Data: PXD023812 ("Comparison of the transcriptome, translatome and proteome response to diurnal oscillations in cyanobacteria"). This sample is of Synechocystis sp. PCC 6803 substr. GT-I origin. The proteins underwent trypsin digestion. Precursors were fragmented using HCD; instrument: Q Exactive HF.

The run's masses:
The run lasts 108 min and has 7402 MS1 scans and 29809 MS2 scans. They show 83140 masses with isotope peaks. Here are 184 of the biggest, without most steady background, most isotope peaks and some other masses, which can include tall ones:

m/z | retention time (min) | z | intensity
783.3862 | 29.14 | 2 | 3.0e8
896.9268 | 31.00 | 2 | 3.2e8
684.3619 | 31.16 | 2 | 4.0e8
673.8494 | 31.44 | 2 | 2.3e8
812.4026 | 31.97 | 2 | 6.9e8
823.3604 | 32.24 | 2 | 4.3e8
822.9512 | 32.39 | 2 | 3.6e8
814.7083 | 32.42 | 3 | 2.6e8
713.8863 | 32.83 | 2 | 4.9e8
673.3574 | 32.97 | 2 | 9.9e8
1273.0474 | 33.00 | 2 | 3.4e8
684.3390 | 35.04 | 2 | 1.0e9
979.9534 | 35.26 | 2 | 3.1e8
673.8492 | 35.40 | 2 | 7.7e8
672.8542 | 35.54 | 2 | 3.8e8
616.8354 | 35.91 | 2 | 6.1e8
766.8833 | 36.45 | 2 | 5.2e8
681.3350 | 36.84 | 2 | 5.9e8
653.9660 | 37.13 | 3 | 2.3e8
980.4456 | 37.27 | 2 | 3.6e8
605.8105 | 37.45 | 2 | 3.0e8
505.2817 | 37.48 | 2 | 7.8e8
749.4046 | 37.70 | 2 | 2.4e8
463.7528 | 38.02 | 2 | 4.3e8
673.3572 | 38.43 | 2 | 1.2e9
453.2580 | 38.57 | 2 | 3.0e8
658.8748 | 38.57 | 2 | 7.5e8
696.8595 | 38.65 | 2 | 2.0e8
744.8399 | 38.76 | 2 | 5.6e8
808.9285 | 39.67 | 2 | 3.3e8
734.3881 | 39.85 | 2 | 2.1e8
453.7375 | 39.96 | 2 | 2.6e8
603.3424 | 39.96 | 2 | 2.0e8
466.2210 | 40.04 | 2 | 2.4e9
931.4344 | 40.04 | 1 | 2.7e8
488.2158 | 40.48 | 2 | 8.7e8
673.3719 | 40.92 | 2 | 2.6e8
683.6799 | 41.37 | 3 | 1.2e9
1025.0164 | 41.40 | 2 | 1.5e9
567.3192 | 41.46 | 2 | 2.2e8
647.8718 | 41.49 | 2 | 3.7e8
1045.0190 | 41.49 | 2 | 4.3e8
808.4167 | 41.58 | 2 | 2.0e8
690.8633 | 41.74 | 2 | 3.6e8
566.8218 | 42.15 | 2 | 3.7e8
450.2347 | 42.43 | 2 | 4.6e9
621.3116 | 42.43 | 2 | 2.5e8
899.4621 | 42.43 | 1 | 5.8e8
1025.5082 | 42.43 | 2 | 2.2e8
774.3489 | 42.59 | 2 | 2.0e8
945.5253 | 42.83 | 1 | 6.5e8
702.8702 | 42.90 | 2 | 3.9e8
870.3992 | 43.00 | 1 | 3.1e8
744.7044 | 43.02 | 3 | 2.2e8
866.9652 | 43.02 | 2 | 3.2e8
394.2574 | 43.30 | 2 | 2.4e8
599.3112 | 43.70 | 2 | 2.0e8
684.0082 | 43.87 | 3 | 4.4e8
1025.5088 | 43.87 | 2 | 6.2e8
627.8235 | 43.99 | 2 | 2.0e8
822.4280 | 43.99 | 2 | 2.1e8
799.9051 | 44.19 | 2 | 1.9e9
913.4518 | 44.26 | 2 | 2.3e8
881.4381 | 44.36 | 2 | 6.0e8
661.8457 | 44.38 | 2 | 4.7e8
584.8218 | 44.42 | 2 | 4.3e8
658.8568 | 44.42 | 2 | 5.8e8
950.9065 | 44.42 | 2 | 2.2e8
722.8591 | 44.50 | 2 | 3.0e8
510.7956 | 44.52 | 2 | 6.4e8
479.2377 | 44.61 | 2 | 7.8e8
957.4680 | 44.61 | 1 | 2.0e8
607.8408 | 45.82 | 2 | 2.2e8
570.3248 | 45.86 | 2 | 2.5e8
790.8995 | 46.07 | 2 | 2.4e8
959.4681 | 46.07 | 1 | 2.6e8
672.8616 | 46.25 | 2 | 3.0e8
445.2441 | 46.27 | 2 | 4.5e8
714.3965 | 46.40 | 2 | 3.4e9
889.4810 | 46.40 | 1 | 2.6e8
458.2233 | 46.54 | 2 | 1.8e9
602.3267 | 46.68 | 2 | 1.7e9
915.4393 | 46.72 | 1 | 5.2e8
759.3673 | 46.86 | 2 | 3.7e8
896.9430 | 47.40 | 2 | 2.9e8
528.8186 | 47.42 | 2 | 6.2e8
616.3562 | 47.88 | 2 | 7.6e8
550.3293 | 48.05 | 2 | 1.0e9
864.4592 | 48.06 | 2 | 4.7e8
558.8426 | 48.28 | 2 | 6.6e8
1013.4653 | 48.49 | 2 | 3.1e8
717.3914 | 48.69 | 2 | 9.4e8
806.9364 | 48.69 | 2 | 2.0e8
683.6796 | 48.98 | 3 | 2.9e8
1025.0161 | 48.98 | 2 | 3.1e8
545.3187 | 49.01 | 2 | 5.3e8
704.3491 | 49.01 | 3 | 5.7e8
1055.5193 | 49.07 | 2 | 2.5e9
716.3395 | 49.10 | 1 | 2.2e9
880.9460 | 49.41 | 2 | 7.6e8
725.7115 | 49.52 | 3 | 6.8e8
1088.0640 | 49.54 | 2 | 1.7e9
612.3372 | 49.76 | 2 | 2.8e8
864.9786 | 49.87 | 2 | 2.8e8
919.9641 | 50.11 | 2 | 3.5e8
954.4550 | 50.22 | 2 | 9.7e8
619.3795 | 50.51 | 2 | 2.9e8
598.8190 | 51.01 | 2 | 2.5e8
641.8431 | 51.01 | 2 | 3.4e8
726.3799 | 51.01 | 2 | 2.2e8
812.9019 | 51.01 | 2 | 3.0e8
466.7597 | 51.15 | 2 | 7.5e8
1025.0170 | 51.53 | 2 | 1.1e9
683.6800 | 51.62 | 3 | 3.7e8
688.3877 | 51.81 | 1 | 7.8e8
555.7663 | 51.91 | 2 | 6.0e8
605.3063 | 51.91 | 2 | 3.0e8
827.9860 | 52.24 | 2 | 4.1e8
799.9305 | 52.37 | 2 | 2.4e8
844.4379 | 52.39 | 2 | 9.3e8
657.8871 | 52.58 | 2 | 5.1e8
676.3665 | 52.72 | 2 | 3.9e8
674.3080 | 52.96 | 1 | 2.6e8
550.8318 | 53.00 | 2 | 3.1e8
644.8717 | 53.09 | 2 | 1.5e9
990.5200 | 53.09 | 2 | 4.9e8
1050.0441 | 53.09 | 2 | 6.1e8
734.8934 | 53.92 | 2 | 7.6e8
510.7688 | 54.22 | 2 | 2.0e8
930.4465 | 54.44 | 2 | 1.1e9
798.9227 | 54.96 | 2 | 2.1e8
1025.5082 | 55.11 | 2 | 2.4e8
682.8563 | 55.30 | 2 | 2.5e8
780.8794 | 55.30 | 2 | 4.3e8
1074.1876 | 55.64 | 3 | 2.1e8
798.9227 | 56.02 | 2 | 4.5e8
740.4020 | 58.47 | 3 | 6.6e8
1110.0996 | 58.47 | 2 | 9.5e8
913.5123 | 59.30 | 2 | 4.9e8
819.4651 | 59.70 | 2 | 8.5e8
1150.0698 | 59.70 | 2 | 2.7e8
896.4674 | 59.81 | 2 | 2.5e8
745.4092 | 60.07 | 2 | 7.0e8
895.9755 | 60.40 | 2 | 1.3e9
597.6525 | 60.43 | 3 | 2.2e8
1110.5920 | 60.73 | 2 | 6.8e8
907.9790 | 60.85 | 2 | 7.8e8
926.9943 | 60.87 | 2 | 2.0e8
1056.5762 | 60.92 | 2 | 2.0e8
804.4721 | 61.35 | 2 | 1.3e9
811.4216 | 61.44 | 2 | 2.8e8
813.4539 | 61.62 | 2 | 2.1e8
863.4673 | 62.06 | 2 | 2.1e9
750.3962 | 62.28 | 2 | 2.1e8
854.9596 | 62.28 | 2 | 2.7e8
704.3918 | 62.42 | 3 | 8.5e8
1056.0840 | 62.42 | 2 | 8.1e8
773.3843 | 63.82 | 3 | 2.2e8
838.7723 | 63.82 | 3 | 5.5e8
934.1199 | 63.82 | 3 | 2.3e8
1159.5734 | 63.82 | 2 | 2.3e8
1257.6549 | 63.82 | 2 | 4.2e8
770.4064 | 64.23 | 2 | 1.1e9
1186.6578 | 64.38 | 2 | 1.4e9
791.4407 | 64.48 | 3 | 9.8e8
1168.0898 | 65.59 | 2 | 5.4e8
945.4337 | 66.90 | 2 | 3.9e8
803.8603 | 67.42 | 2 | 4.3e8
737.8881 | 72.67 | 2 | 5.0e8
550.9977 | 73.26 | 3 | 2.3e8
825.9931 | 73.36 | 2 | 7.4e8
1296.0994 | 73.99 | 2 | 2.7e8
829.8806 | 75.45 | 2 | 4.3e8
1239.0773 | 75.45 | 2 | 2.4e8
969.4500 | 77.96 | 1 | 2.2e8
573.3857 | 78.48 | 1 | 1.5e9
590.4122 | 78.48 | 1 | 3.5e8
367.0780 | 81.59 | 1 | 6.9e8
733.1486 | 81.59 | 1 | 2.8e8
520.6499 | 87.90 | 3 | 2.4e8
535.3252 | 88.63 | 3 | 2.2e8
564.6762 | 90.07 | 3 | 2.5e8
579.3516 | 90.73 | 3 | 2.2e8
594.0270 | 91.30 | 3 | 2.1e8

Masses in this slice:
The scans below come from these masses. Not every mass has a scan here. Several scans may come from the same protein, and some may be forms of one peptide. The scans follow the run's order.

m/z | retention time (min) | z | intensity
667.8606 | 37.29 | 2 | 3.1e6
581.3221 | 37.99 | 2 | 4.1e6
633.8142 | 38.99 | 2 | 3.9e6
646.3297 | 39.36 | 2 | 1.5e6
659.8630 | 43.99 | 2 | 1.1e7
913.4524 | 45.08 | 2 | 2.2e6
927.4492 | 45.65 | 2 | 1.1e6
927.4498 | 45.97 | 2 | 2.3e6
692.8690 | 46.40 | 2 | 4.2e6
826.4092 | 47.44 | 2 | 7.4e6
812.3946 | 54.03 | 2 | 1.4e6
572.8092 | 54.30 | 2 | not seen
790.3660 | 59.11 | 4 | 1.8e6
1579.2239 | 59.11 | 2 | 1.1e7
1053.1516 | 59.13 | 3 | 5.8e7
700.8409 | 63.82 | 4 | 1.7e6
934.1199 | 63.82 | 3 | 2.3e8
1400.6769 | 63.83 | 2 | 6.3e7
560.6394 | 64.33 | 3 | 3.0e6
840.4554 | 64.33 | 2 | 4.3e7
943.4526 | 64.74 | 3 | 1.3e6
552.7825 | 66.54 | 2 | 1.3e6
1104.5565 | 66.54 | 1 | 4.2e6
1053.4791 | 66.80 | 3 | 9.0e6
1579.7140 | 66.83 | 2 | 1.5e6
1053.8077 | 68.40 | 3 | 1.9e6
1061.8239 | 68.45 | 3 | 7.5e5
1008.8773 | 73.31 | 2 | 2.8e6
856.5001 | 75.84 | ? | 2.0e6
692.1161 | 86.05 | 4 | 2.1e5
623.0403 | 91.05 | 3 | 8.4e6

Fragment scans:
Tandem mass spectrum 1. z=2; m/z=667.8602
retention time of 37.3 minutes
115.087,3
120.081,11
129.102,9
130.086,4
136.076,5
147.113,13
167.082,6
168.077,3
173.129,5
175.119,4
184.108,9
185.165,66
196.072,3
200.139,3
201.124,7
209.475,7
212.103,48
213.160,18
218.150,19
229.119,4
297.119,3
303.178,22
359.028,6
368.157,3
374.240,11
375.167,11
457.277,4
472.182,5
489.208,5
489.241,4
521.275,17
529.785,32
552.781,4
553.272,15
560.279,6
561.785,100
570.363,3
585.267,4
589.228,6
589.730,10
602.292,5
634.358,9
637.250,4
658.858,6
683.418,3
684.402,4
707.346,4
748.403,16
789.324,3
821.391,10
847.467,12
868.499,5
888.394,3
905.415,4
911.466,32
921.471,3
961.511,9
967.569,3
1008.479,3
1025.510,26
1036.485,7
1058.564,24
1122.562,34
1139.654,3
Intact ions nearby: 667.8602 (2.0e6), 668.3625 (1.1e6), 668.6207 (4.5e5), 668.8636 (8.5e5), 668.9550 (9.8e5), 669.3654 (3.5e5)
What it could be:
1. VIPNYNLM(+15.99)GVAK | very high, 99%
Source protein: Enoyl-[acyl-carrier-protein] reductase [NADH] FabI (fabI, P73016)
Annotated peaks: 129.10 (y1-H2O), 130.09 (y1-NH3), 136.08 (imm Y), 147.11 (y1), 184.11 (internal-PN-CO), 185.17 (a2), 200.14 (y2-H2O), 201.12 (y2-NH3), 212.10 (internal-PN), 213.16 (b2), 218.15 (y2), 374.24 (y4), 375.17 (internal-PNY), 457.28 (y5-CH4SO), 489.21 (internal-PNYN), 521.28 (y5), 529.79 (y10-CH4SO++), 553.27 (y10-NH3++), 561.79 (y10++), 570.36 (y6-CH4SO), 602.29 (internal-PNYNL), 634.36 (y6), 658.86 (parent-H2O++), 684.40 (y7-CH4SO), 748.40 (y7), 847.47 (y8-CH4SO), 911.47 (y8), 961.51 (y9-CH4SO), 1008.48 (y9-NH3), 1025.51 (y9), 1058.56 (y10-CH4SO), 1122.56 (y10)

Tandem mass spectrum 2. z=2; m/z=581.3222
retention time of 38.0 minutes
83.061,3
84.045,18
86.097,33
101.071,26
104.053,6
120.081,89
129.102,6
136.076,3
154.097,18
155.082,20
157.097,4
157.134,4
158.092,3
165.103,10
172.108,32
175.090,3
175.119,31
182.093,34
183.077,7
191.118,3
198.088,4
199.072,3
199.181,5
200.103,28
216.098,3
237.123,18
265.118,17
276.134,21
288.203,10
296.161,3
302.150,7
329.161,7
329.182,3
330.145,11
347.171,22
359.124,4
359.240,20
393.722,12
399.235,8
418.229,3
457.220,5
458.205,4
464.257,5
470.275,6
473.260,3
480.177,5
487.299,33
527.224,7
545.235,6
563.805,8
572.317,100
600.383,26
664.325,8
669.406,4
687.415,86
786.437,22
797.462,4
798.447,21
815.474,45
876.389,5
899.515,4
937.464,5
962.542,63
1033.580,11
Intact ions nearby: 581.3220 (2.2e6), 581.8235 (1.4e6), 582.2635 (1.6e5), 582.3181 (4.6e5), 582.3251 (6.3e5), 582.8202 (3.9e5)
What it could be:
1. QAFQSLQALR | very high, 99%
Source protein: Uncharacterized protein (sll7086, Q6ZEB2)
Annotated peaks: 84.05 (imm Q-NH3), 86.10 (imm L/I), 101.07 (a1), 120.08 (imm F), 158.09 (y1-NH3), 172.11 (a2), 175.12 (y1), 182.09 (b2-H2O), 183.08 (b2-NH3), 198.09 (internal-QS-H2O), 200.10 (b2), 216.10 (internal-QS), 276.13 (internal-FQ), 288.20 (y2), 329.16 (b3-H2O), 329.18 (internal-QSL), 330.15 (b3-NH3), 347.17 (b3), 359.24 (y3), 399.24 (y7-H2O++), 457.22 (b4-H2O), 458.21 (b4-NH3), 470.28 (y4-NH3), 473.26 (y8-NH3++), 487.30 (y4), 545.24 (b5-NH3), 572.32 (parent-H2O++), 600.38 (y5), 669.41 (y6-H2O), 687.42 (y6), 797.46 (y7-H2O), 798.45 (y7-NH3), 815.47 (y7), 962.54 (y8), 1033.58 (y9)

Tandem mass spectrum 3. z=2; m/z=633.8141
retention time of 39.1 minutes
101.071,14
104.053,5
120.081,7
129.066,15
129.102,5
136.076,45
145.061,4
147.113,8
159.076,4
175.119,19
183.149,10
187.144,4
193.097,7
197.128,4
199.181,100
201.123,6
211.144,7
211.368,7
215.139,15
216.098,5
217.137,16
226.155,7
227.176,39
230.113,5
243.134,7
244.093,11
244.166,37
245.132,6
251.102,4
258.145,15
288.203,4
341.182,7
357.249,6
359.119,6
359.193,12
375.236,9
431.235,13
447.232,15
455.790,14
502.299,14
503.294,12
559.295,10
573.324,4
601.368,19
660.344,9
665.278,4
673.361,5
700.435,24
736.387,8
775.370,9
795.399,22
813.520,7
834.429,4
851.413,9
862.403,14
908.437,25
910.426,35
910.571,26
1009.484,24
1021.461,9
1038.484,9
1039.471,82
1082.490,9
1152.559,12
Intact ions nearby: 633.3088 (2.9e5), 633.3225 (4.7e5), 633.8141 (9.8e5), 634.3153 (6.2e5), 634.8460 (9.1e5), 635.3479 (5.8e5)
What it could be:
1. SGLTGN(+0.98)YTDIPK | very high, 99%
Source protein: Enoyl-[acyl-carrier-protein] reductase [NADH] FabI (fabI, P73016)
Annotated peaks: 129.10 (y1-H2O), 136.08 (imm Y), 145.06 (b2), 147.11 (y1), 226.16 (y2-H2O), 244.17 (y2), 258.15 (b3), 341.18 (b4-H2O), 357.25 (y3), 359.19 (b4), 573.32 (y5), 736.39 (y6), 851.41 (y7), 908.44 (y8), 1009.48 (y9)

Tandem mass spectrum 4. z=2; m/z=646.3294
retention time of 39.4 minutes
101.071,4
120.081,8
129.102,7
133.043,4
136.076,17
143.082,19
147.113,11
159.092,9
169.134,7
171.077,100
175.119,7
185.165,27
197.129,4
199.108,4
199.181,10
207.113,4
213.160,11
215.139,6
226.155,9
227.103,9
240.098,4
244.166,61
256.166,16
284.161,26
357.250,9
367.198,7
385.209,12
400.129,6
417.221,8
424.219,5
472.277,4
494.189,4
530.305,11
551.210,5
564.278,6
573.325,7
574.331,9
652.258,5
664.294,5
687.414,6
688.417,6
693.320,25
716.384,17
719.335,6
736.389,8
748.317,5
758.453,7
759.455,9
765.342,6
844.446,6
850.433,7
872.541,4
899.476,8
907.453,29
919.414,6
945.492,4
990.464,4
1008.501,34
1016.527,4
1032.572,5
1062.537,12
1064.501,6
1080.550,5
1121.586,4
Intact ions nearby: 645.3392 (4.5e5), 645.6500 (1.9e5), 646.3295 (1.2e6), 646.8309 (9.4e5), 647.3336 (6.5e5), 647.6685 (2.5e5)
Relative to scan 3, this peptide measures about 25.03 Da heavier. Recurring here: scan 3's y1, y2, y3, y5 and y6.
What it could be:
1. (+26.02)-SGLTGNYTDIPK | high, 85%
Source protein: Enoyl-[acyl-carrier-protein] reductase [NADH] FabI (fabI, P73016)
Annotated peaks: 129.10 (y1-H2O), 136.08 (imm Y), 143.08 (a2), 147.11 (y1), 171.08 (b2), 197.13 (internal-LT-H2O), 215.14 (internal-LT), 226.16 (y2-H2O), 244.17 (y2), 256.17 (a3), 284.16 (b3), 357.25 (y3), 367.20 (b4-H2O), 385.21 (b4), 424.22 (b5-H2O), 472.28 (y4), 494.19 (internal-NYTD), 573.33 (y5), 719.34 (b7), 736.39 (y6), 850.43 (y7), 907.45 (y8), 1008.50 (y9), 1121.59 (y10)

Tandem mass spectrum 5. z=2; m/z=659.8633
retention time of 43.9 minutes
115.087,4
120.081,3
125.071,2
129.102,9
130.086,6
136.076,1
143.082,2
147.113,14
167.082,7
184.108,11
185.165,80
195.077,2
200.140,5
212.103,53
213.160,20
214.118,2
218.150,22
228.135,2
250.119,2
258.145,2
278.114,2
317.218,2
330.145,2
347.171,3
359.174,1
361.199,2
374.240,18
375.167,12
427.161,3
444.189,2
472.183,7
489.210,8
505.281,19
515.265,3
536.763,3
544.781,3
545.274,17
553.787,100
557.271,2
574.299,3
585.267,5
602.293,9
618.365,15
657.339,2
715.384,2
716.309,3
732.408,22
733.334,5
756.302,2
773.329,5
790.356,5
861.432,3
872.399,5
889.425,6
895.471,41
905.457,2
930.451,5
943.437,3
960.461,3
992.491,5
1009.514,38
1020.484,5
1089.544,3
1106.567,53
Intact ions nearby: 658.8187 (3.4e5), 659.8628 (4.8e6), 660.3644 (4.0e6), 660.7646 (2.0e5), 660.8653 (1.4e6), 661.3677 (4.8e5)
Relative to scan 1, the neutral mass is about 15.99 Da lighter. Recurring here: scan 1's b2, y1, y2 and y4. Moved by the same mass: that scan's y5 to 505.28, y6 to 618.37, y7 to 732.41, y8 to 895.47, y9 to 1009.51.
What it could be:
1. VIPNYNLMGVAK | very high, 99%
Source protein: Enoyl-[acyl-carrier-protein] reductase [NADH] FabI (fabI, P73016)
Annotated peaks: 129.10 (y1-H2O), 130.09 (y1-NH3), 136.08 (imm Y), 147.11 (y1), 184.11 (internal-PN-CO), 185.17 (a2), 200.14 (y2-H2O), 212.10 (internal-PN), 213.16 (b2), 218.15 (y2), 228.14 (internal-NL), 250.12 (internal-NY-CO), 278.11 (internal-NY), 317.22 (y3), 359.17 (internal-NLM), 374.24 (y4), 375.17 (internal-PNY), 489.21 (internal-PNYN), 505.28 (y5), 545.27 (y10-NH3++), 553.79 (y10++), 602.29 (internal-PNYNL), 618.37 (y6), 715.38 (y7-NH3), 732.41 (y7), 733.33 (internal-PNYNLM), 895.47 (y8), 992.49 (y9-NH3), 1009.51 (y9), 1089.54 (y10-NH3), 1106.57 (y10)

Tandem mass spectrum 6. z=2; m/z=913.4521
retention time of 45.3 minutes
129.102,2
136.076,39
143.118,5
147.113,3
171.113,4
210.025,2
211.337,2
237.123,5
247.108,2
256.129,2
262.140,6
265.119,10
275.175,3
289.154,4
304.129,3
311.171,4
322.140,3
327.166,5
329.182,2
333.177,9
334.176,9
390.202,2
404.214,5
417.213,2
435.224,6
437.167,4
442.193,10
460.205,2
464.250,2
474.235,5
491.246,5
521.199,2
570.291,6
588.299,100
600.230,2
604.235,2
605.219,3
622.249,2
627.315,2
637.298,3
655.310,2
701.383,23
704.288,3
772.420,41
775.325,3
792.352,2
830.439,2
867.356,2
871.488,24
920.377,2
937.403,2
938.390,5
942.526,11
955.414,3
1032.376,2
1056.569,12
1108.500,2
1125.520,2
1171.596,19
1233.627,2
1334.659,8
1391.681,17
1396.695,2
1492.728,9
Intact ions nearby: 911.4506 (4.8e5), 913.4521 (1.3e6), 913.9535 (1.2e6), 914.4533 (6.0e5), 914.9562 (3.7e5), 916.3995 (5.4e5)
What it could be:
1. GLYTGYDNAVALPSAADK | very high, 99%
Source protein: Photosystem II extrinsic protein O (psbO, P10549)
Annotated peaks: 129.10 (y1-H2O), 136.08 (imm Y), 143.12 (a2), 147.11 (y1), 171.11 (b2), 237.12 (internal-YT-CO), 247.11 (internal-YT-H2O), 256.13 (internal-PSA), 262.14 (y2), 265.12 (internal-YT), 304.13 (internal-YTG-H2O), 322.14 (internal-YTG), 327.17 (internal-PSAA), 333.18 (y3), 334.18 (b3), 404.21 (y4), 417.21 (b4-H2O), 435.22 (b4), 437.17 (internal-TGYD), 442.19 (internal-PSAAD), 474.24 (b5-H2O), 491.25 (y5), 570.29 (y6-H2O), 588.30 (y6), 627.32 (a6), 637.30 (b6-H2O), 655.31 (b6), 701.38 (y7), 772.42 (y8), 867.36 (b8-NH3), 871.49 (y9), 937.40 (b9-H2O), 938.39 (b9-NH3), 942.53 (y10), 955.41 (b9), 1056.57 (y11), 1108.50 (b11-NH3), 1125.52 (b11), 1171.60 (y12), 1334.66 (y13), 1391.68 (y14), 1492.73 (y15)

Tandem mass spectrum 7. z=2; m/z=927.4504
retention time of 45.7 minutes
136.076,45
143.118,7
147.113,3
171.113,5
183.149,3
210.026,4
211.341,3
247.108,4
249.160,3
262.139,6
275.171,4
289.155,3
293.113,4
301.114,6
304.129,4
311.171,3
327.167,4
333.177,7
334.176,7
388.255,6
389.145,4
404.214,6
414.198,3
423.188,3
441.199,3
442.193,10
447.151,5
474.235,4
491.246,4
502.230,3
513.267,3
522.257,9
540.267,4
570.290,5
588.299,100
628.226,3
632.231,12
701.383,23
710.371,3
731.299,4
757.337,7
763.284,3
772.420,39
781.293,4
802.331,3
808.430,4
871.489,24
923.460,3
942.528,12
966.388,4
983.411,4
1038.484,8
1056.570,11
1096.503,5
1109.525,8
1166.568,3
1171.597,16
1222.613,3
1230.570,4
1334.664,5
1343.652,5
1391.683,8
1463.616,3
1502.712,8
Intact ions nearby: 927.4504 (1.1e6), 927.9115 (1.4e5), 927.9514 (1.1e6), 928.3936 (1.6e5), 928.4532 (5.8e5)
Compared with scan 6, the neutral mass is about 28.00 Da heavier. Recurring here: scan 6's y7, y8, y9, y10, y11, y12, y13 and y14. Moved by the same mass: that scan's b9 to 983.41.
What it could be:
1. GLYT(+27.99)GYDNAVALPSAADK | high, 90%
Source protein: Photosystem II extrinsic protein O (psbO, P10549)
Annotated peaks: 136.08 (imm Y), 143.12 (a2), 147.11 (y1), 171.11 (b2), 262.14 (y2), 293.11 (internal-YT(+27.99)), 301.11 (internal-DNA), 327.17 (internal-PSAA), 333.18 (y3), 334.18 (b3), 404.21 (y4), 442.19 (internal-PSAAD), 491.25 (y5), 502.23 (b5-H2O), 570.29 (y6-H2O), 588.30 (y6), 701.38 (y7), 772.42 (y8), 871.49 (y9), 942.53 (y10), 966.39 (b9-NH3), 983.41 (b9), 1056.57 (y11), 1171.60 (y12), 1334.66 (y13), 1391.68 (y14), 1502.71 (y15-H2O)

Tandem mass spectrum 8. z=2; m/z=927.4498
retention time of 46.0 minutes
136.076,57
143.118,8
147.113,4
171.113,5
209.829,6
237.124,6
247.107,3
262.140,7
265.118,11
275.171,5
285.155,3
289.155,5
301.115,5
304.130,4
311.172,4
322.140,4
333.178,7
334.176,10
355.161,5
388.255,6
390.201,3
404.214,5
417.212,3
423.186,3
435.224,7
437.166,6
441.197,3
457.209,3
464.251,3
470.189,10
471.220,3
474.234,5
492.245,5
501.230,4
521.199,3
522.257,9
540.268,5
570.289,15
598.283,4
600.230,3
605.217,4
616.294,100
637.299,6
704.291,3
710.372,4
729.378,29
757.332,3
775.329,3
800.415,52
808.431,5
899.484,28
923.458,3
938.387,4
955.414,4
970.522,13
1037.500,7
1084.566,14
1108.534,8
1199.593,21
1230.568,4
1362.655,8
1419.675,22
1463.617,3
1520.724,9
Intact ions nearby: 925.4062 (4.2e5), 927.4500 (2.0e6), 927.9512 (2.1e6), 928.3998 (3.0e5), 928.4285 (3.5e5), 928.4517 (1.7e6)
Same precursor as scan 7 and at about the same time. A modification may sit on another residue here, which would move the fragments between the two sites. Recurring here: that scan's b2, b3, y1, y2, y3 and y4.
What it could be:
1. GLYTGYDNAVALPS(+27.99)AADK | high, 90%
Source protein: Photosystem II extrinsic protein O (psbO, P10549)
Annotated peaks: 136.08 (imm Y), 143.12 (a2), 147.11 (y1), 171.11 (b2), 237.12 (internal-YT-CO), 247.11 (internal-YT-H2O), 262.14 (y2), 265.12 (internal-YT), 285.16 (internal-NAV), 301.12 (internal-DNA), 304.13 (internal-YTG-H2O), 322.14 (internal-YTG), 333.18 (y3), 334.18 (b3), 355.16 (internal-PS(+27.99)AA), 404.21 (y4), 417.21 (b4-H2O), 435.22 (b4), 437.17 (internal-TGYD), 464.25 (a5), 470.19 (internal-PS(+27.99)AAD), 474.23 (b5-H2O), 492.25 (b5), 501.23 (y5-H2O), 598.28 (y6-H2O), 616.29 (y6), 637.30 (b6-H2O), 729.38 (y7), 800.42 (y8), 899.48 (y9), 938.39 (b9-NH3), 955.41 (b9), 970.52 (y10), 1084.57 (y11), 1199.59 (y12), 1362.66 (y13), 1419.68 (y14), 1520.72 (y15)

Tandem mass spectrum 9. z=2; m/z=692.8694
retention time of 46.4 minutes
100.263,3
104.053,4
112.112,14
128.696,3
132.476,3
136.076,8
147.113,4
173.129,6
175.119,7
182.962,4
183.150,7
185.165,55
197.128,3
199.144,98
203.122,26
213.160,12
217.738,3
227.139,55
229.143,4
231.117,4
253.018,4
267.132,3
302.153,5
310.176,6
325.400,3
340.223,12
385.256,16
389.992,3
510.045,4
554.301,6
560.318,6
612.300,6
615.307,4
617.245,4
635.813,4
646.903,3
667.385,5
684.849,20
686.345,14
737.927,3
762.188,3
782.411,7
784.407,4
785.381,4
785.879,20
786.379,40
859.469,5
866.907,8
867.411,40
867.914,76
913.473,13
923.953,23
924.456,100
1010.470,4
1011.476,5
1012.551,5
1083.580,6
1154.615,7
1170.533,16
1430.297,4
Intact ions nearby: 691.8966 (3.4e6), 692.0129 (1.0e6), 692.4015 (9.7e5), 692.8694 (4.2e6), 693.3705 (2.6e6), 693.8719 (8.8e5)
What it could be:
1. MVAAVNLADDPLR | high, 90%
Source protein: CC-adding tRNA nucleotidyltransferase (sll0825, Q55428)
Annotated peaks: 104.05 (imm M), 175.12 (y1), 203.12 (a2), 231.12 (b2), 302.15 (b3), 385.26 (y3), 615.31 (y5), 686.35 (y6), 782.41 (y7-NH3), 913.47 (y8), 1012.55 (y9), 1083.58 (y10), 1154.62 (y11)

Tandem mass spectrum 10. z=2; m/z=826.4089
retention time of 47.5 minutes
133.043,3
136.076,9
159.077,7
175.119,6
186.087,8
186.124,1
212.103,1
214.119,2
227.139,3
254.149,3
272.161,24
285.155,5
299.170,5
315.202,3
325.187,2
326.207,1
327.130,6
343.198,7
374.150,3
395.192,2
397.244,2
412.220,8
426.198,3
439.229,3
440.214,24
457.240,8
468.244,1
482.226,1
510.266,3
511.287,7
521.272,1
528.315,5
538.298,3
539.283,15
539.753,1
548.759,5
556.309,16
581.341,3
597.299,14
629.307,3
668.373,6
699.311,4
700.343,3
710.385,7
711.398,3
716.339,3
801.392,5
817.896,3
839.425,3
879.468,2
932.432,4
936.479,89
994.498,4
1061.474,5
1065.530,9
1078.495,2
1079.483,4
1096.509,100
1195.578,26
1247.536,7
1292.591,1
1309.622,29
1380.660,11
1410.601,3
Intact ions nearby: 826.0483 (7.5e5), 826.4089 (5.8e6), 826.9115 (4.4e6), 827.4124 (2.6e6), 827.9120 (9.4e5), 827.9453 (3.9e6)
What it could be:
1. TGLANVC(+57.02)PEISSFTR | very high, 99%
Source protein: Photosystem II extrinsic protein O (psbO, P10549)
Annotated peaks: 133.04 (imm C(cam)), 159.08 (b2), 175.12 (y1), 186.09 (internal-AN), 186.12 (internal-NV-CO), 214.12 (internal-NV), 254.15 (b3-H2O), 272.16 (b3), 285.16 (internal-ANV), 299.17 (internal-LAN), 315.20 (a4), 325.19 (b4-H2O), 343.20 (b4), 374.15 (internal-NVC(+57.02)), 439.23 (b5-H2O), 440.21 (b5-NH3), 457.24 (b5), 510.27 (y4), 528.32 (a6), 538.30 (b6-H2O), 539.28 (b6-NH3), 539.75 (y9-H2O++), 548.76 (y9++), 556.31 (b6), 597.30 (y5), 699.31 (b7-NH3), 710.39 (y6), 716.34 (b7), 817.90 (parent-NH3++), 839.43 (y7), 936.48 (y8), 1078.50 (y9-H2O), 1079.48 (y9-NH3), 1096.51 (y9), 1195.58 (y10), 1292.59 (y11-NH3), 1309.62 (y11), 1380.66 (y12)

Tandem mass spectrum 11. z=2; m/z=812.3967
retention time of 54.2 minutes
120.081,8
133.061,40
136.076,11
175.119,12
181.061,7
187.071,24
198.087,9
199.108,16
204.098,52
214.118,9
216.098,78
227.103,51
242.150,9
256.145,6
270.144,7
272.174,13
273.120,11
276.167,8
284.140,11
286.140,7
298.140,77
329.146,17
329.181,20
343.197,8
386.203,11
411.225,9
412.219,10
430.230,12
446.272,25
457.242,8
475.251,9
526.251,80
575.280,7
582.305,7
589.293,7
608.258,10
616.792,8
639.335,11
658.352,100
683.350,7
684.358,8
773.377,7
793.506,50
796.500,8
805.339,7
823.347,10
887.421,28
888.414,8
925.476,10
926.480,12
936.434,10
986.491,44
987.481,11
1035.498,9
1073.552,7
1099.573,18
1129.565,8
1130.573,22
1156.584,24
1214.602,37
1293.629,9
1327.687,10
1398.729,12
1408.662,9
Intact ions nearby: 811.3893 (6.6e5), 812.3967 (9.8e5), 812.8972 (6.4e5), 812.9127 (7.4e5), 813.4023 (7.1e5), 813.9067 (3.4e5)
What it could be:
1. SQLTYDDIVNTGLAN | very high, 99%
Source protein: Photosystem II extrinsic protein O (psbO, P10549)
Annotated peaks: 133.06 (y1), 136.08 (imm Y), 187.07 (y2-NH3), 198.09 (b2-H2O), 204.10 (y2), 216.10 (b2), 242.15 (internal-GLA), 273.12 (internal-NTG), 329.18 (b3), 343.20 (internal-QLT), 386.20 (internal-NTGL), 412.22 (b4-H2O), 430.23 (b4), 457.24 (y5-H2O), 475.25 (y5), 575.28 (b5-H2O), 589.29 (y6), 805.34 (b7-H2O), 823.35 (b7), 936.43 (b8), 1035.50 (b9)

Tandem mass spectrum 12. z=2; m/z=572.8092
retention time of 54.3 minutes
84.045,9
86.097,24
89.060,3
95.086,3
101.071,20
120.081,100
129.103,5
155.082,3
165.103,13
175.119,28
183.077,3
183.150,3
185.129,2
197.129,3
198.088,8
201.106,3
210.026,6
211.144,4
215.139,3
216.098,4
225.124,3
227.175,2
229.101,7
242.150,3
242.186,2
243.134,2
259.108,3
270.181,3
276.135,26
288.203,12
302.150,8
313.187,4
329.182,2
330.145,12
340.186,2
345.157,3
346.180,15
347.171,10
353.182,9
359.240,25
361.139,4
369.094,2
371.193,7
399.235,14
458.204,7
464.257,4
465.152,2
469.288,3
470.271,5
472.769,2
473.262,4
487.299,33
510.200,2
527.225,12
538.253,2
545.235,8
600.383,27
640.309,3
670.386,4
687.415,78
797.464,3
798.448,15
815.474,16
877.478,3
Relative to scan 2, the neutral mass is about 17.03 Da lighter. Recurring here: that scan's y1, y2, y3, y4, y5, y6 and y7. Moved by the same mass: that scan's b2 to 183.08, b3 to 330.15.
What it could be:
1. (-17.03)-QAFQSLQALR | very high, 99%
Source protein: Uncharacterized protein (sll7086, Q6ZEB2)
Annotated peaks: 84.05 (a1), 86.10 (imm L/I), 101.07 (imm Q), 120.08 (imm F), 155.08 (a2), 175.12 (y1), 183.08 (b2), 185.13 (internal-AL), 198.09 (internal-QS-H2O), 216.10 (internal-QS), 242.15 (internal-LQ), 276.14 (internal-FQ), 288.20 (y2), 302.15 (a3), 313.19 (internal-LQA), 329.18 (internal-QSL), 330.15 (b3), 347.17 (internal-AFQ), 359.24 (y3), 399.24 (y7-H2O++), 458.20 (b4), 469.29 (y4-H2O), 470.27 (y4-NH3), 472.77 (y8-H2O++), 473.26 (y8-NH3++), 487.30 (y4), 527.23 (b5-H2O), 545.24 (b5), 600.38 (y5), 640.31 (b6-H2O), 670.39 (y6-NH3), 687.42 (y6), 797.46 (y7-H2O), 798.45 (y7-NH3), 815.47 (y7)

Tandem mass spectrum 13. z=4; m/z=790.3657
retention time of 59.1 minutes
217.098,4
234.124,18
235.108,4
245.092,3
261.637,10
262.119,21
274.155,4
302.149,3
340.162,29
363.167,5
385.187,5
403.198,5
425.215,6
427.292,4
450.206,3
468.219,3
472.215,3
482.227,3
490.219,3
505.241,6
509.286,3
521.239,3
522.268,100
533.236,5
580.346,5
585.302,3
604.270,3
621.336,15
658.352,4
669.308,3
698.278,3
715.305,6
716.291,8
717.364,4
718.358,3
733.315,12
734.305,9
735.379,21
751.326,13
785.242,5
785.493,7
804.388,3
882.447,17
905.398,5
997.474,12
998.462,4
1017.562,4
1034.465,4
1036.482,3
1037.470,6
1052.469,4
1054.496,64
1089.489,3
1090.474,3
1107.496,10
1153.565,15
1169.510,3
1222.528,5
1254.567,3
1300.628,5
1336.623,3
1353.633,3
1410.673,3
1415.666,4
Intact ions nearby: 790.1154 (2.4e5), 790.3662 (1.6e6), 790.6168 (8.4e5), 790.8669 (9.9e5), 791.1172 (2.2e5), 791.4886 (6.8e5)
What it could be:
1. NFTGTTEPGFTSINSSTDFVGDFNVPSYR at M+1 | very high, 99%
Source protein: Photosystem II extrinsic protein O (psbO, P10549)
Annotated peaks: 234.12 (a2), 245.09 (b2-NH3), 261.64 (y4++), 262.12 (b2), 302.15 (internal-PGF), 363.17 (b3), 403.20 (internal-PGFT), 425.22 (y3), 505.24 (y4-NH3), 521.24 (b5), 522.27 (y4), 604.27 (b6-H2O), 621.34 (y5), 717.36 (y6-H2O), 718.36 (y6-NH3), 733.32 (b7-H2O), 734.31 (b7-NH3), 735.38 (y6), 751.33 (b7), 882.45 (y7), 905.40 (b9), 997.47 (y8), 1034.47 (b10-H2O), 1036.48 (y9-H2O), 1037.47 (y9-NH3), 1052.47 (b10), 1054.50 (y9), 1153.57 (y10), 1222.53 (b12-H2O), 1300.63 (y11), 1353.63 (b13), 1415.67 (y12)

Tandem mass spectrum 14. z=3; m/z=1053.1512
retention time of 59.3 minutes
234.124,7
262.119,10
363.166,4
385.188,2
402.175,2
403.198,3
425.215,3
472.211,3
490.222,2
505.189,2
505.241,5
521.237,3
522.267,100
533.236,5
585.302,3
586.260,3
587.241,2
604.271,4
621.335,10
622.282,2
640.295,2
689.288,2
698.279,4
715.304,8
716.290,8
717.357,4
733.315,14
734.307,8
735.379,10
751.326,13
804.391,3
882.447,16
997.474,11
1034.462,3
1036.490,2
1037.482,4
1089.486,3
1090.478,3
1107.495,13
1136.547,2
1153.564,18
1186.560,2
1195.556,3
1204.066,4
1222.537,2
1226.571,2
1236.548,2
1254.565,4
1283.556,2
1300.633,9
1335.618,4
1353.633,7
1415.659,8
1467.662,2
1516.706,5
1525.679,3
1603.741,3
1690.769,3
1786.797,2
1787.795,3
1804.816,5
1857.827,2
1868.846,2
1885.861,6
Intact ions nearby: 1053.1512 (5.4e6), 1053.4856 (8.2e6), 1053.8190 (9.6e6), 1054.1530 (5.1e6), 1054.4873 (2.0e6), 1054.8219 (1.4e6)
What it could be:
1. NFTGTTEPGFTSINSSTDFVGDFNVPSYR | very high, 99%
Source protein: Photosystem II extrinsic protein O (psbO, P10549)
Annotated peaks: 234.12 (a2), 262.12 (b2), 363.17 (b3), 402.18 (b4-H2O), 403.20 (internal-PGFT), 425.22 (y3), 505.24 (y4-NH3), 521.24 (b5), 522.27 (y4), 604.27 (b6-H2O), 621.34 (y5), 622.28 (b6), 733.32 (b7-H2O), 735.38 (y6), 751.33 (b7), 882.45 (y7), 997.47 (y8), 1034.46 (b10-H2O), 1036.49 (y9-H2O), 1136.55 (y10-NH3), 1153.56 (y10), 1195.56 (y22-NH3++), 1204.07 (y22++), 1222.54 (b12-H2O), 1300.63 (y11), 1335.62 (b13-H2O), 1353.63 (b13), 1415.66 (y12), 1516.71 (y13), 1603.74 (y14), 1690.77 (y15), 1786.80 (y16-H2O), 1787.80 (y16-NH3), 1804.82 (y16), 1857.83 (b18)

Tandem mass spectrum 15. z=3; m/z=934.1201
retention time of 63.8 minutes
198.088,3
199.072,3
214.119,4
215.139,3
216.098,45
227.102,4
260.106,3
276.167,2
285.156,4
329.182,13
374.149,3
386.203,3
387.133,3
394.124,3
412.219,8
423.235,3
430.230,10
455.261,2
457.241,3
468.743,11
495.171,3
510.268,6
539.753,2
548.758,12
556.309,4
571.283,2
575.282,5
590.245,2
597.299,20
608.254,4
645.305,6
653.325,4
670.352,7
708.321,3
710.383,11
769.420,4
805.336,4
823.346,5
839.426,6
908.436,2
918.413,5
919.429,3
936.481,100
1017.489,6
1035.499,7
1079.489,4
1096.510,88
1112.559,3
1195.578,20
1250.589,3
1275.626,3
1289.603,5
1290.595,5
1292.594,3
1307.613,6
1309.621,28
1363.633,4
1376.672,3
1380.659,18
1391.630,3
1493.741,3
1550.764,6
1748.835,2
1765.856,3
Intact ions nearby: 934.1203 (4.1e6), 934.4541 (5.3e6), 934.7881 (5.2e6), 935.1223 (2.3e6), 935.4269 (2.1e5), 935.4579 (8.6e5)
Compared with scan 10, this peptide measures about 1148.54 Da heavier. The peaks in common include that scan's y6, y7, y8, y9, y9++, y10, y11 and y12. Shifted by that mass: scan 10's b2 to 1307.61 (b12 here).
What it could be:
1. SQLTYDDIVNTGLANVC(+57.02)PEISSFTR | very high, 99%
Source protein: Photosystem II extrinsic protein O (psbO, P10549)
Annotated peaks: 198.09 (b2-H2O), 199.07 (b2-NH3), 214.12 (internal-VN), 215.14 (internal-LT), 216.10 (b2), 227.10 (internal-PE), 260.11 (internal-VC(+57.02)), 276.17 (y2), 285.16 (internal-ANV), 329.18 (b3), 374.15 (internal-NVC(+57.02)), 386.20 (internal-NTGL), 387.13 (internal-C(+57.02)PE), 394.12 (internal-YDD), 412.22 (b4-H2O), 423.24 (y3), 430.23 (b4), 468.74 (y8++), 495.17 (internal-TYDD), 510.27 (y4), 539.75 (y9-H2O++), 548.76 (y9++), 575.28 (b5-H2O), 597.30 (y5), 708.32 (b6), 710.38 (y6), 805.34 (b7-H2O), 823.35 (b7), 839.43 (y7), 918.41 (b8-H2O), 936.48 (y8), 1017.49 (b9-H2O), 1035.50 (b9), 1079.49 (y9-NH3), 1096.51 (y9), 1195.58 (y10), 1250.59 (b11), 1289.60 (b12-H2O), 1290.60 (b12-NH3), 1292.59 (y11-NH3), 1307.61 (b12), 1309.62 (y11), 1363.63 (y12-NH3), 1380.66 (y12), 1493.74 (y13), 1550.76 (y14), 1748.84 (y16-NH3), 1765.86 (y16)

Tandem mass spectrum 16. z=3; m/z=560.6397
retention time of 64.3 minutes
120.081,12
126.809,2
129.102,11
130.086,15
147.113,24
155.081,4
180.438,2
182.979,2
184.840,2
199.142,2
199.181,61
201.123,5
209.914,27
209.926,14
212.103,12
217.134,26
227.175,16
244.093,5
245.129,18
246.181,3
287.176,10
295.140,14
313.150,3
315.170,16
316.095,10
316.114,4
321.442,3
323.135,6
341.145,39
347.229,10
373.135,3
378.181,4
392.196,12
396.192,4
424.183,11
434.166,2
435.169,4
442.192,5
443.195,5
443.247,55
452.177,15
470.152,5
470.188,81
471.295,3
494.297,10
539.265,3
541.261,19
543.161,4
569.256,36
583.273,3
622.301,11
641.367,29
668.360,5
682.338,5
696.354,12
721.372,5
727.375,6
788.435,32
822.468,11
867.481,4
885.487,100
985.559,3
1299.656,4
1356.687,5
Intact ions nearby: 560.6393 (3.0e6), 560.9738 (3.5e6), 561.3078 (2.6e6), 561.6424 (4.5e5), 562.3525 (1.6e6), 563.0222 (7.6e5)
What it could be:
1. LLPGGEEVPFFFTVK | very high, 99%
Source protein: Photosystem II extrinsic protein O (psbO, P10549)
Annotated peaks: 120.08 (imm F), 129.10 (y1-H2O), 130.09 (y1-NH3), 147.11 (y1), 155.08 (internal-PG), 199.18 (a2), 201.12 (internal-TV), 212.10 (internal-PGG), 217.13 (internal-PF-CO), 227.18 (b2), 244.09 (internal-GGE), 245.13 (internal-PF), 246.18 (y2), 316.11 (internal-GEE), 341.15 (internal-PGGE), 347.23 (y3), 373.14 (internal-GGEE), 378.18 (internal-FFT-H2O), 392.20 (internal-PFF), 396.19 (internal-FFT), 443.25 (y7++), 470.19 (internal-PGGEE), 494.30 (y4), 539.27 (internal-PFFF), 569.26 (internal-PGGEEV), 641.37 (y5), 668.36 (a7), 696.35 (b7), 727.38 (y13++), 788.44 (y6), 867.48 (y7-H2O), 885.49 (y7), 1299.66 (y11), 1356.69 (y12)

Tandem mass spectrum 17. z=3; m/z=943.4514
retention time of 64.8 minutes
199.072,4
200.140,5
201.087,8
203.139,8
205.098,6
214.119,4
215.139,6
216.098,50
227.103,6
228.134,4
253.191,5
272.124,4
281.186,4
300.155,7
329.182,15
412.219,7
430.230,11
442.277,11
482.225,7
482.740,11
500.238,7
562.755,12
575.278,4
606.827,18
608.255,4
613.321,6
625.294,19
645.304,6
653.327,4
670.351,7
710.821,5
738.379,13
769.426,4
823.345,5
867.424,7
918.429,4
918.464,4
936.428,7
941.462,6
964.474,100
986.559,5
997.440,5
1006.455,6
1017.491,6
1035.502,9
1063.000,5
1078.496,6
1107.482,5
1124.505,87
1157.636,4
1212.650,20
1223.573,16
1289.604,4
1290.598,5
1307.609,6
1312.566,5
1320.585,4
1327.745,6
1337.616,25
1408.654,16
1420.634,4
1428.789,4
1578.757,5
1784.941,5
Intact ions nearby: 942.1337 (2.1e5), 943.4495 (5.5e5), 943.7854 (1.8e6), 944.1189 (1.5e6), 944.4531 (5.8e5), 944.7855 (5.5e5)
What it could be:
1. SQLTYDDIVNTGLANVC(+57.02)PEISS(+27.99)FTR | very low, 35%
2. SQLTYDDIVNTGLANVC(+57.02)PEIS(+27.99)SFTR | very low, 35%
3. SQLTYDDIVNTGLANVC(+57.02)PEISSFT(+27.99)R | very low, 20%
Source protein: Photosystem II extrinsic protein O (psbO, P10549)
Annotated peaks (top candidate): 199.07 (b2-NH3), 214.12 (internal-VN), 215.14 (internal-LT), 216.10 (b2), 227.10 (internal-PE), 329.18 (b3), 412.22 (b4-H2O), 430.23 (b4), 482.74 (y8++), 562.76 (y9++), 575.28 (b5-H2O), 625.29 (y5), 738.38 (y6), 823.35 (b7), 867.42 (y7), 918.43 (b8-H2O), 936.43 (b8), 964.47 (y8), 1017.49 (b9-H2O), 1035.50 (b9), 1107.48 (y9-NH3), 1124.51 (y9), 1223.57 (y10), 1289.60 (b12-H2O), 1290.60 (b12-H2O 13C), 1307.61 (b12), 1320.59 (y11-NH3), 1337.62 (y11), 1408.65 (y12), 1578.76 (y14)

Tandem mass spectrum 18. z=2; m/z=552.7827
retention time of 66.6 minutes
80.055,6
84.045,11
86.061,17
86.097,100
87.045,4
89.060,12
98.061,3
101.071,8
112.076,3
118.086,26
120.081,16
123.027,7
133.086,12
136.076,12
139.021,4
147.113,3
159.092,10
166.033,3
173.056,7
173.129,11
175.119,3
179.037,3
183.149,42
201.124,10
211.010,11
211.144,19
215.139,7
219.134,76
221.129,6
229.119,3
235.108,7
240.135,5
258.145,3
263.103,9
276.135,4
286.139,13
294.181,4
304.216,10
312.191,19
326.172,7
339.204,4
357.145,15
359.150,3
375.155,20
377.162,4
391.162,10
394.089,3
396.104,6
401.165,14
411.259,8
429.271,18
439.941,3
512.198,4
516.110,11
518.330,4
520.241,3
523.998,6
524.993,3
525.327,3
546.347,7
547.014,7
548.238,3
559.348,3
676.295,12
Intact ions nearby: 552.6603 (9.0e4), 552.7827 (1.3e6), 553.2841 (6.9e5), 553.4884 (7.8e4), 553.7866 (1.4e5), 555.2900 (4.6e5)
What it could be:
1. DGIDFQPITV | very high, 99%
Source protein: Photosystem II extrinsic protein O (psbO, P10549)
Annotated peaks: 84.05 (imm Q-NH3), 86.10 (imm L/I), 101.07 (imm Q), 118.09 (y1), 120.08 (imm F), 173.06 (b2), 183.15 (internal-PI-CO), 201.12 (y2-H2O), 211.14 (internal-PI), 215.14 (internal-IT), 219.13 (y2), 229.12 (internal-ID), 235.11 (internal-DF-CO), 258.15 (a3), 263.10 (internal-DF), 276.14 (internal-FQ), 286.14 (b3), 294.18 (internal-PIT-H2O), 312.19 (internal-PIT), 339.20 (internal-QPI), 391.16 (internal-DFQ), 401.17 (b4), 411.26 (y4-H2O), 429.27 (y4), 520.24 (a5), 548.24 (b5), 676.30 (b6)

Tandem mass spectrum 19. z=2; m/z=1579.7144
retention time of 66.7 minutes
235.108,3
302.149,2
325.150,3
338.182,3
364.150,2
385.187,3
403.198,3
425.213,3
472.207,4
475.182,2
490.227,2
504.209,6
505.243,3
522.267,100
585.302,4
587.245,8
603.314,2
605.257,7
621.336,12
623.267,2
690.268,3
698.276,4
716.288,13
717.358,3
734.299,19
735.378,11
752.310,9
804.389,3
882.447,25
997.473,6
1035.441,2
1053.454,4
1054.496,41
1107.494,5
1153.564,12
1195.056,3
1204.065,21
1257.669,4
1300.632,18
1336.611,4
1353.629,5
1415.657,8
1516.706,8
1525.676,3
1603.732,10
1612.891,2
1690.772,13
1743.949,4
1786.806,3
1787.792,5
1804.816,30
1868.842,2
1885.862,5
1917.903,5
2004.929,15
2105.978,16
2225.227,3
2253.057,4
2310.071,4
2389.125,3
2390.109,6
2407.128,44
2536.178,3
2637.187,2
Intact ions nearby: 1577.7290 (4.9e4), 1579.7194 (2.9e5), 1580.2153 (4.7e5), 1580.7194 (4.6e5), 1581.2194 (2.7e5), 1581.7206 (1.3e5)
Against scan 14, the neutral mass is about 0.98 Da heavier. The peaks in common include that scan's y10, y11, y12, y13, y14, y15, y16 and y22++. Moved by the same mass: that scan's b3 to 364.15, b6 to 623.27, b7 to 752.31.
What it could be:
1. N(+0.98)FTGTTEPGFTSINSSTDFVGDFNVPSYR | very high, 98%
Source protein: Photosystem II extrinsic protein O (psbO, P10549)
Annotated peaks: 235.11 (a2), 302.15 (internal-PGF), 338.18 (y2), 364.15 (b3), 403.20 (internal-PGFT), 425.21 (y3), 490.23 (internal-PGFTS), 504.21 (b5-H2O), 505.24 (y4-NH3), 522.27 (y4), 603.31 (internal-PGFTSI), 605.26 (b6-H2O), 621.34 (y5), 623.27 (b6), 734.30 (b7-H2O), 735.38 (y6), 752.31 (b7), 882.45 (y7), 997.47 (y8), 1035.44 (b10-H2O), 1053.45 (b10), 1054.50 (y9), 1153.56 (y10), 1195.06 (y22-H2O++), 1204.07 (y22++), 1300.63 (y11), 1336.61 (b13-H2O), 1415.66 (y12), 1516.71 (y13), 1603.73 (y14), 1690.77 (y15), 1786.81 (y16-H2O), 1787.79 (y16-NH3), 1804.82 (y16), 1917.90 (y17), 2004.93 (y18), 2105.98 (y19), 2253.06 (y20), 2310.07 (y21), 2389.13 (y22-H2O), 2390.11 (y22-NH3), 2407.13 (y22), 2536.18 (y23)

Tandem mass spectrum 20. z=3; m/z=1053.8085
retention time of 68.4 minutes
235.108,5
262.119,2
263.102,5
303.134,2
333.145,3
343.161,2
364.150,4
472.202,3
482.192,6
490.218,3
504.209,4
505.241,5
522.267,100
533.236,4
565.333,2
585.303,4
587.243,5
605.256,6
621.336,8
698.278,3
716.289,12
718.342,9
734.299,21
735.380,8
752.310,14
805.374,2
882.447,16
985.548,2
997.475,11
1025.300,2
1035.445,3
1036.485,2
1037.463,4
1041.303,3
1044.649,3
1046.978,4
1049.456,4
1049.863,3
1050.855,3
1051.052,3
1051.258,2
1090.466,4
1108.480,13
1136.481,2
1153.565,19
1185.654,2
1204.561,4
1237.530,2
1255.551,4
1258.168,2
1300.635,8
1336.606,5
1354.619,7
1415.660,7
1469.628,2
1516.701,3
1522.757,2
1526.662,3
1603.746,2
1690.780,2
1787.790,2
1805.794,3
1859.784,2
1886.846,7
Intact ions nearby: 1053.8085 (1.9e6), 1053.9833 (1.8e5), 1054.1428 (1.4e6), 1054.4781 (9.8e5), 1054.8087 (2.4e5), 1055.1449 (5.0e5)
Against scan 19, this peptide measures about 0.99 Da heavier. Shared peaks include scan 19's y7, y8, y10, y11, y12, y13, y14 and y15. Moved by the same mass, divided by the ion's charge: scan 19's y16 to 1805.79, y22++ to 1204.56.
What it could be:
1. N(+0.98)FTGTTEPGFTSIN(+0.98)SSTDFVGDFNVPSYR | very high, 98%
Source protein: Photosystem II extrinsic protein O (psbO, P10549)
Annotated peaks: 235.11 (a2), 262.12 (internal-FN), 263.10 (b2), 364.15 (b3), 504.21 (b5-H2O), 505.24 (y4-NH3), 522.27 (y4), 605.26 (b6-H2O), 621.34 (y5), 734.30 (b7-H2O), 735.38 (y6), 752.31 (b7), 882.45 (y7), 997.48 (y8), 1035.45 (b10-H2O), 1036.49 (y9-H2O), 1037.46 (y9-NH3), 1136.48 (b11-H2O), 1153.57 (y10), 1204.56 (y22++), 1300.64 (y11), 1336.61 (b13-H2O), 1354.62 (b13), 1415.66 (y12), 1516.70 (y13), 1603.75 (y14), 1690.78 (y15), 1787.79 (y16-H2O), 1805.79 (y16), 1859.78 (b18)

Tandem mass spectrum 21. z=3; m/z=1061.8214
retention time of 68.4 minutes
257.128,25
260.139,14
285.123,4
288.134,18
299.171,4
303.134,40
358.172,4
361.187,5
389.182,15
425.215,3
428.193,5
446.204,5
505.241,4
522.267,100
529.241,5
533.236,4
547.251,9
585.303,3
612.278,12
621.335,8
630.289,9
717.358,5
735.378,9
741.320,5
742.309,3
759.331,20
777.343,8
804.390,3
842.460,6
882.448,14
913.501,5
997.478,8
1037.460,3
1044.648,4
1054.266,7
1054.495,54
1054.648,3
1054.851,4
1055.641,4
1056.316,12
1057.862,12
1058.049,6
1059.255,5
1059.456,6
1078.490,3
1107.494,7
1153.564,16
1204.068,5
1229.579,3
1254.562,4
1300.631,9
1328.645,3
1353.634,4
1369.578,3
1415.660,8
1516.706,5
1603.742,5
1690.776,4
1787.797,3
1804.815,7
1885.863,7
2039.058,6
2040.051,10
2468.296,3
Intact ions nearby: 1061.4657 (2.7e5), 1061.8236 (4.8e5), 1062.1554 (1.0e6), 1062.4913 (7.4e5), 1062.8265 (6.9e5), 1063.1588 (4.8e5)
Compared with scan 14, the neutral mass is about 26.01 Da heavier. The peaks in common include that scan's y10, y11, y12, y13, y14, y15, y16 and y22++. Shifted by that mass: scan 14's b2 to 288.13, b3 to 389.18, b5 to 547.25, b7 to 777.34.
What it could be:
1. (+26.02)-NFTGTTEPGFTSINSSTDFVGDFNVPSYR | high, 90%
Source protein: Photosystem II extrinsic protein O (psbO, P10549)
Annotated peaks: 260.14 (a2), 288.13 (b2), 361.19 (a3), 389.18 (b3), 425.22 (y3), 428.19 (b4-H2O), 446.20 (b4), 505.24 (y4-NH3), 522.27 (y4), 529.24 (b5-H2O), 547.25 (b5), 621.34 (y5), 630.29 (b6-H2O), 735.38 (y6), 759.33 (b7-H2O), 777.34 (b7), 882.45 (y7), 997.48 (y8), 1054.50 (y9), 1078.49 (b10), 1153.56 (y10), 1204.07 (y22++), 1300.63 (y11), 1415.66 (y12), 1516.71 (y13), 1603.74 (y14), 1690.78 (y15), 1787.80 (y16-NH3), 1804.82 (y16)

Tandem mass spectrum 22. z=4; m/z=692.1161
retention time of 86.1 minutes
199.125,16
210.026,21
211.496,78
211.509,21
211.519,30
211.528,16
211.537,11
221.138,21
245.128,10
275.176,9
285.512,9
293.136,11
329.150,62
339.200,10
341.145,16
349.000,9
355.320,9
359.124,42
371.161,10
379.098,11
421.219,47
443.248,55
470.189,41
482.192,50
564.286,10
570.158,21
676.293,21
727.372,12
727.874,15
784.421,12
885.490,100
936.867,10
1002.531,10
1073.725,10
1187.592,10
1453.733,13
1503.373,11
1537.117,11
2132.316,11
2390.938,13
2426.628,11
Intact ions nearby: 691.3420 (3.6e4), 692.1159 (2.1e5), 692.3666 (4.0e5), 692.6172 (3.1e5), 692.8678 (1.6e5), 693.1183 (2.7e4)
Against scan 16, this peptide measures about 1085.54 Da heavier. Recurring here: that scan's y7, y7++ and y13++.
What it could be:
1. DGIDFQPITVLLPGGEEVPFFFTVK | low, 60%
Source protein: Photosystem II extrinsic protein O (psbO, P10549), if the peptide is right
Annotated peaks: 341.15 (internal-PGGE), 443.25 (y7++), 470.19 (internal-PGGEE), 676.29 (b6), 727.37 (y13++), 727.87 (y13++ 13C), 885.49 (y7), 1453.73 (y13)

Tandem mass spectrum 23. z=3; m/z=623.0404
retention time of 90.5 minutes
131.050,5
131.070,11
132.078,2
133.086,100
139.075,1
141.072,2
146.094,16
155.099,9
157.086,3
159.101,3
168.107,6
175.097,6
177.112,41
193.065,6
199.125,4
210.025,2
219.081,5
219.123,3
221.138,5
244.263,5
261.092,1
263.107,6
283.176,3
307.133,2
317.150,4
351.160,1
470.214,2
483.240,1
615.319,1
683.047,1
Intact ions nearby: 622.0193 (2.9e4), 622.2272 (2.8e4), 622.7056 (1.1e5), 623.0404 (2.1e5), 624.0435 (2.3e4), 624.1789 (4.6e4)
What it could be: none found

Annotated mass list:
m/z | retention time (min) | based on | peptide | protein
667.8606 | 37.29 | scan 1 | VIPNYNLM(+15.99)GVAK | fabI
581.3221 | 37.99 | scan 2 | QAFQSLQALR | Uncharacterized protein (Q6ZEB2)
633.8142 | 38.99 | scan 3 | SGLTGN(+0.98)YTDIPK | fabI
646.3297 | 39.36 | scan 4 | (+26.02)-SGLTGNYTDIPK | fabI
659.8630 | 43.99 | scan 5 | VIPNYNLMGVAK | fabI
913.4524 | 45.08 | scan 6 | GLYTGYDNAVALPSAADK | psbO
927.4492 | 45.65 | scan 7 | GLYT(+27.99)GYDNAVALPSAADK | psbO
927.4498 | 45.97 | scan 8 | GLYTGYDNAVALPS(+27.99)AADK | psbO
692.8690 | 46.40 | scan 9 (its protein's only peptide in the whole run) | MVAAVNLADDPLR | sll0825 (rests on one peptide)
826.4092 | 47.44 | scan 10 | TGLANVC(+57.02)PEISSFTR | psbO
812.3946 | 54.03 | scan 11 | SQLTYDDIVNTGLAN | psbO
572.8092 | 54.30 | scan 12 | (-17.03)-QAFQSLQALR | Uncharacterized protein (Q6ZEB2)
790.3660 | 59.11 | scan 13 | NFTGTTEPGFTSINSSTDFVGDFNVPSYR at M+1 | psbO
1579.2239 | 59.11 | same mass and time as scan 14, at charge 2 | NFTGTTEPGFTSINSSTDFVGDFNVPSYR | psbO
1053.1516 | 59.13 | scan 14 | NFTGTTEPGFTSINSSTDFVGDFNVPSYR | psbO
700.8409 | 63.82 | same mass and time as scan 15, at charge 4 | SQLTYDDIVNTGLANVC(+57.02)PEISSFTR | psbO
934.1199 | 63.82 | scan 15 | SQLTYDDIVNTGLANVC(+57.02)PEISSFTR | psbO
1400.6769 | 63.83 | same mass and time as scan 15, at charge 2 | SQLTYDDIVNTGLANVC(+57.02)PEISSFTR | psbO
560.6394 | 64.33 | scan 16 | LLPGGEEVPFFFTVK | psbO
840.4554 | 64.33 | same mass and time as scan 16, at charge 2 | LLPGGEEVPFFFTVK | psbO
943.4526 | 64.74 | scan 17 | SQLTYDDIVNTGLANVC(+57.02)PEISS(+27.99)FTR (site uncertain) | psbO
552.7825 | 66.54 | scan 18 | DGIDFQPITV | psbO
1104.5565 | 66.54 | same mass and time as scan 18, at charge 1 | DGIDFQPITV | psbO
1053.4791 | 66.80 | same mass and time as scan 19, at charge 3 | N(+0.98)FTGTTEPGFTSINSSTDFVGDFNVPSYR | psbO
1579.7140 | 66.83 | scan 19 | N(+0.98)FTGTTEPGFTSINSSTDFVGDFNVPSYR | psbO
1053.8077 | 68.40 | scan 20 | N(+0.98)FTGTTEPGFTSIN(+0.98)SSTDFVGDFNVPSYR | psbO
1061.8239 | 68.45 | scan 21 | (+26.02)-NFTGTTEPGFTSINSSTDFVGDFNVPSYR | psbO
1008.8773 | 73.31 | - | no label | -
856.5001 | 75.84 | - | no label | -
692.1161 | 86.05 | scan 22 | DGIDFQPITVLLPGGEEVPFFFTVK (uncertain) | psbO, if the peptide is right
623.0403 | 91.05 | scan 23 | no label | -

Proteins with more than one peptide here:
- Scans 1, 3, 4 and 5: 2 peptides of Enoyl-[acyl-carrier-protein] reductase [NADH] FabI (fabI, P73016). These scans cover residues 101-112 and 154-165 of its 258 residues.
- Scans 6, 7, 8, 10, 11, 13, 14, 15, 16, 17, 18, 19, 20 and 21: 7 peptides of Photosystem II extrinsic protein O (psbO, P10549). These scans cover residues 32-56, 128-181 and 192-209 of its 274 residues. Scan 22 may belong here too.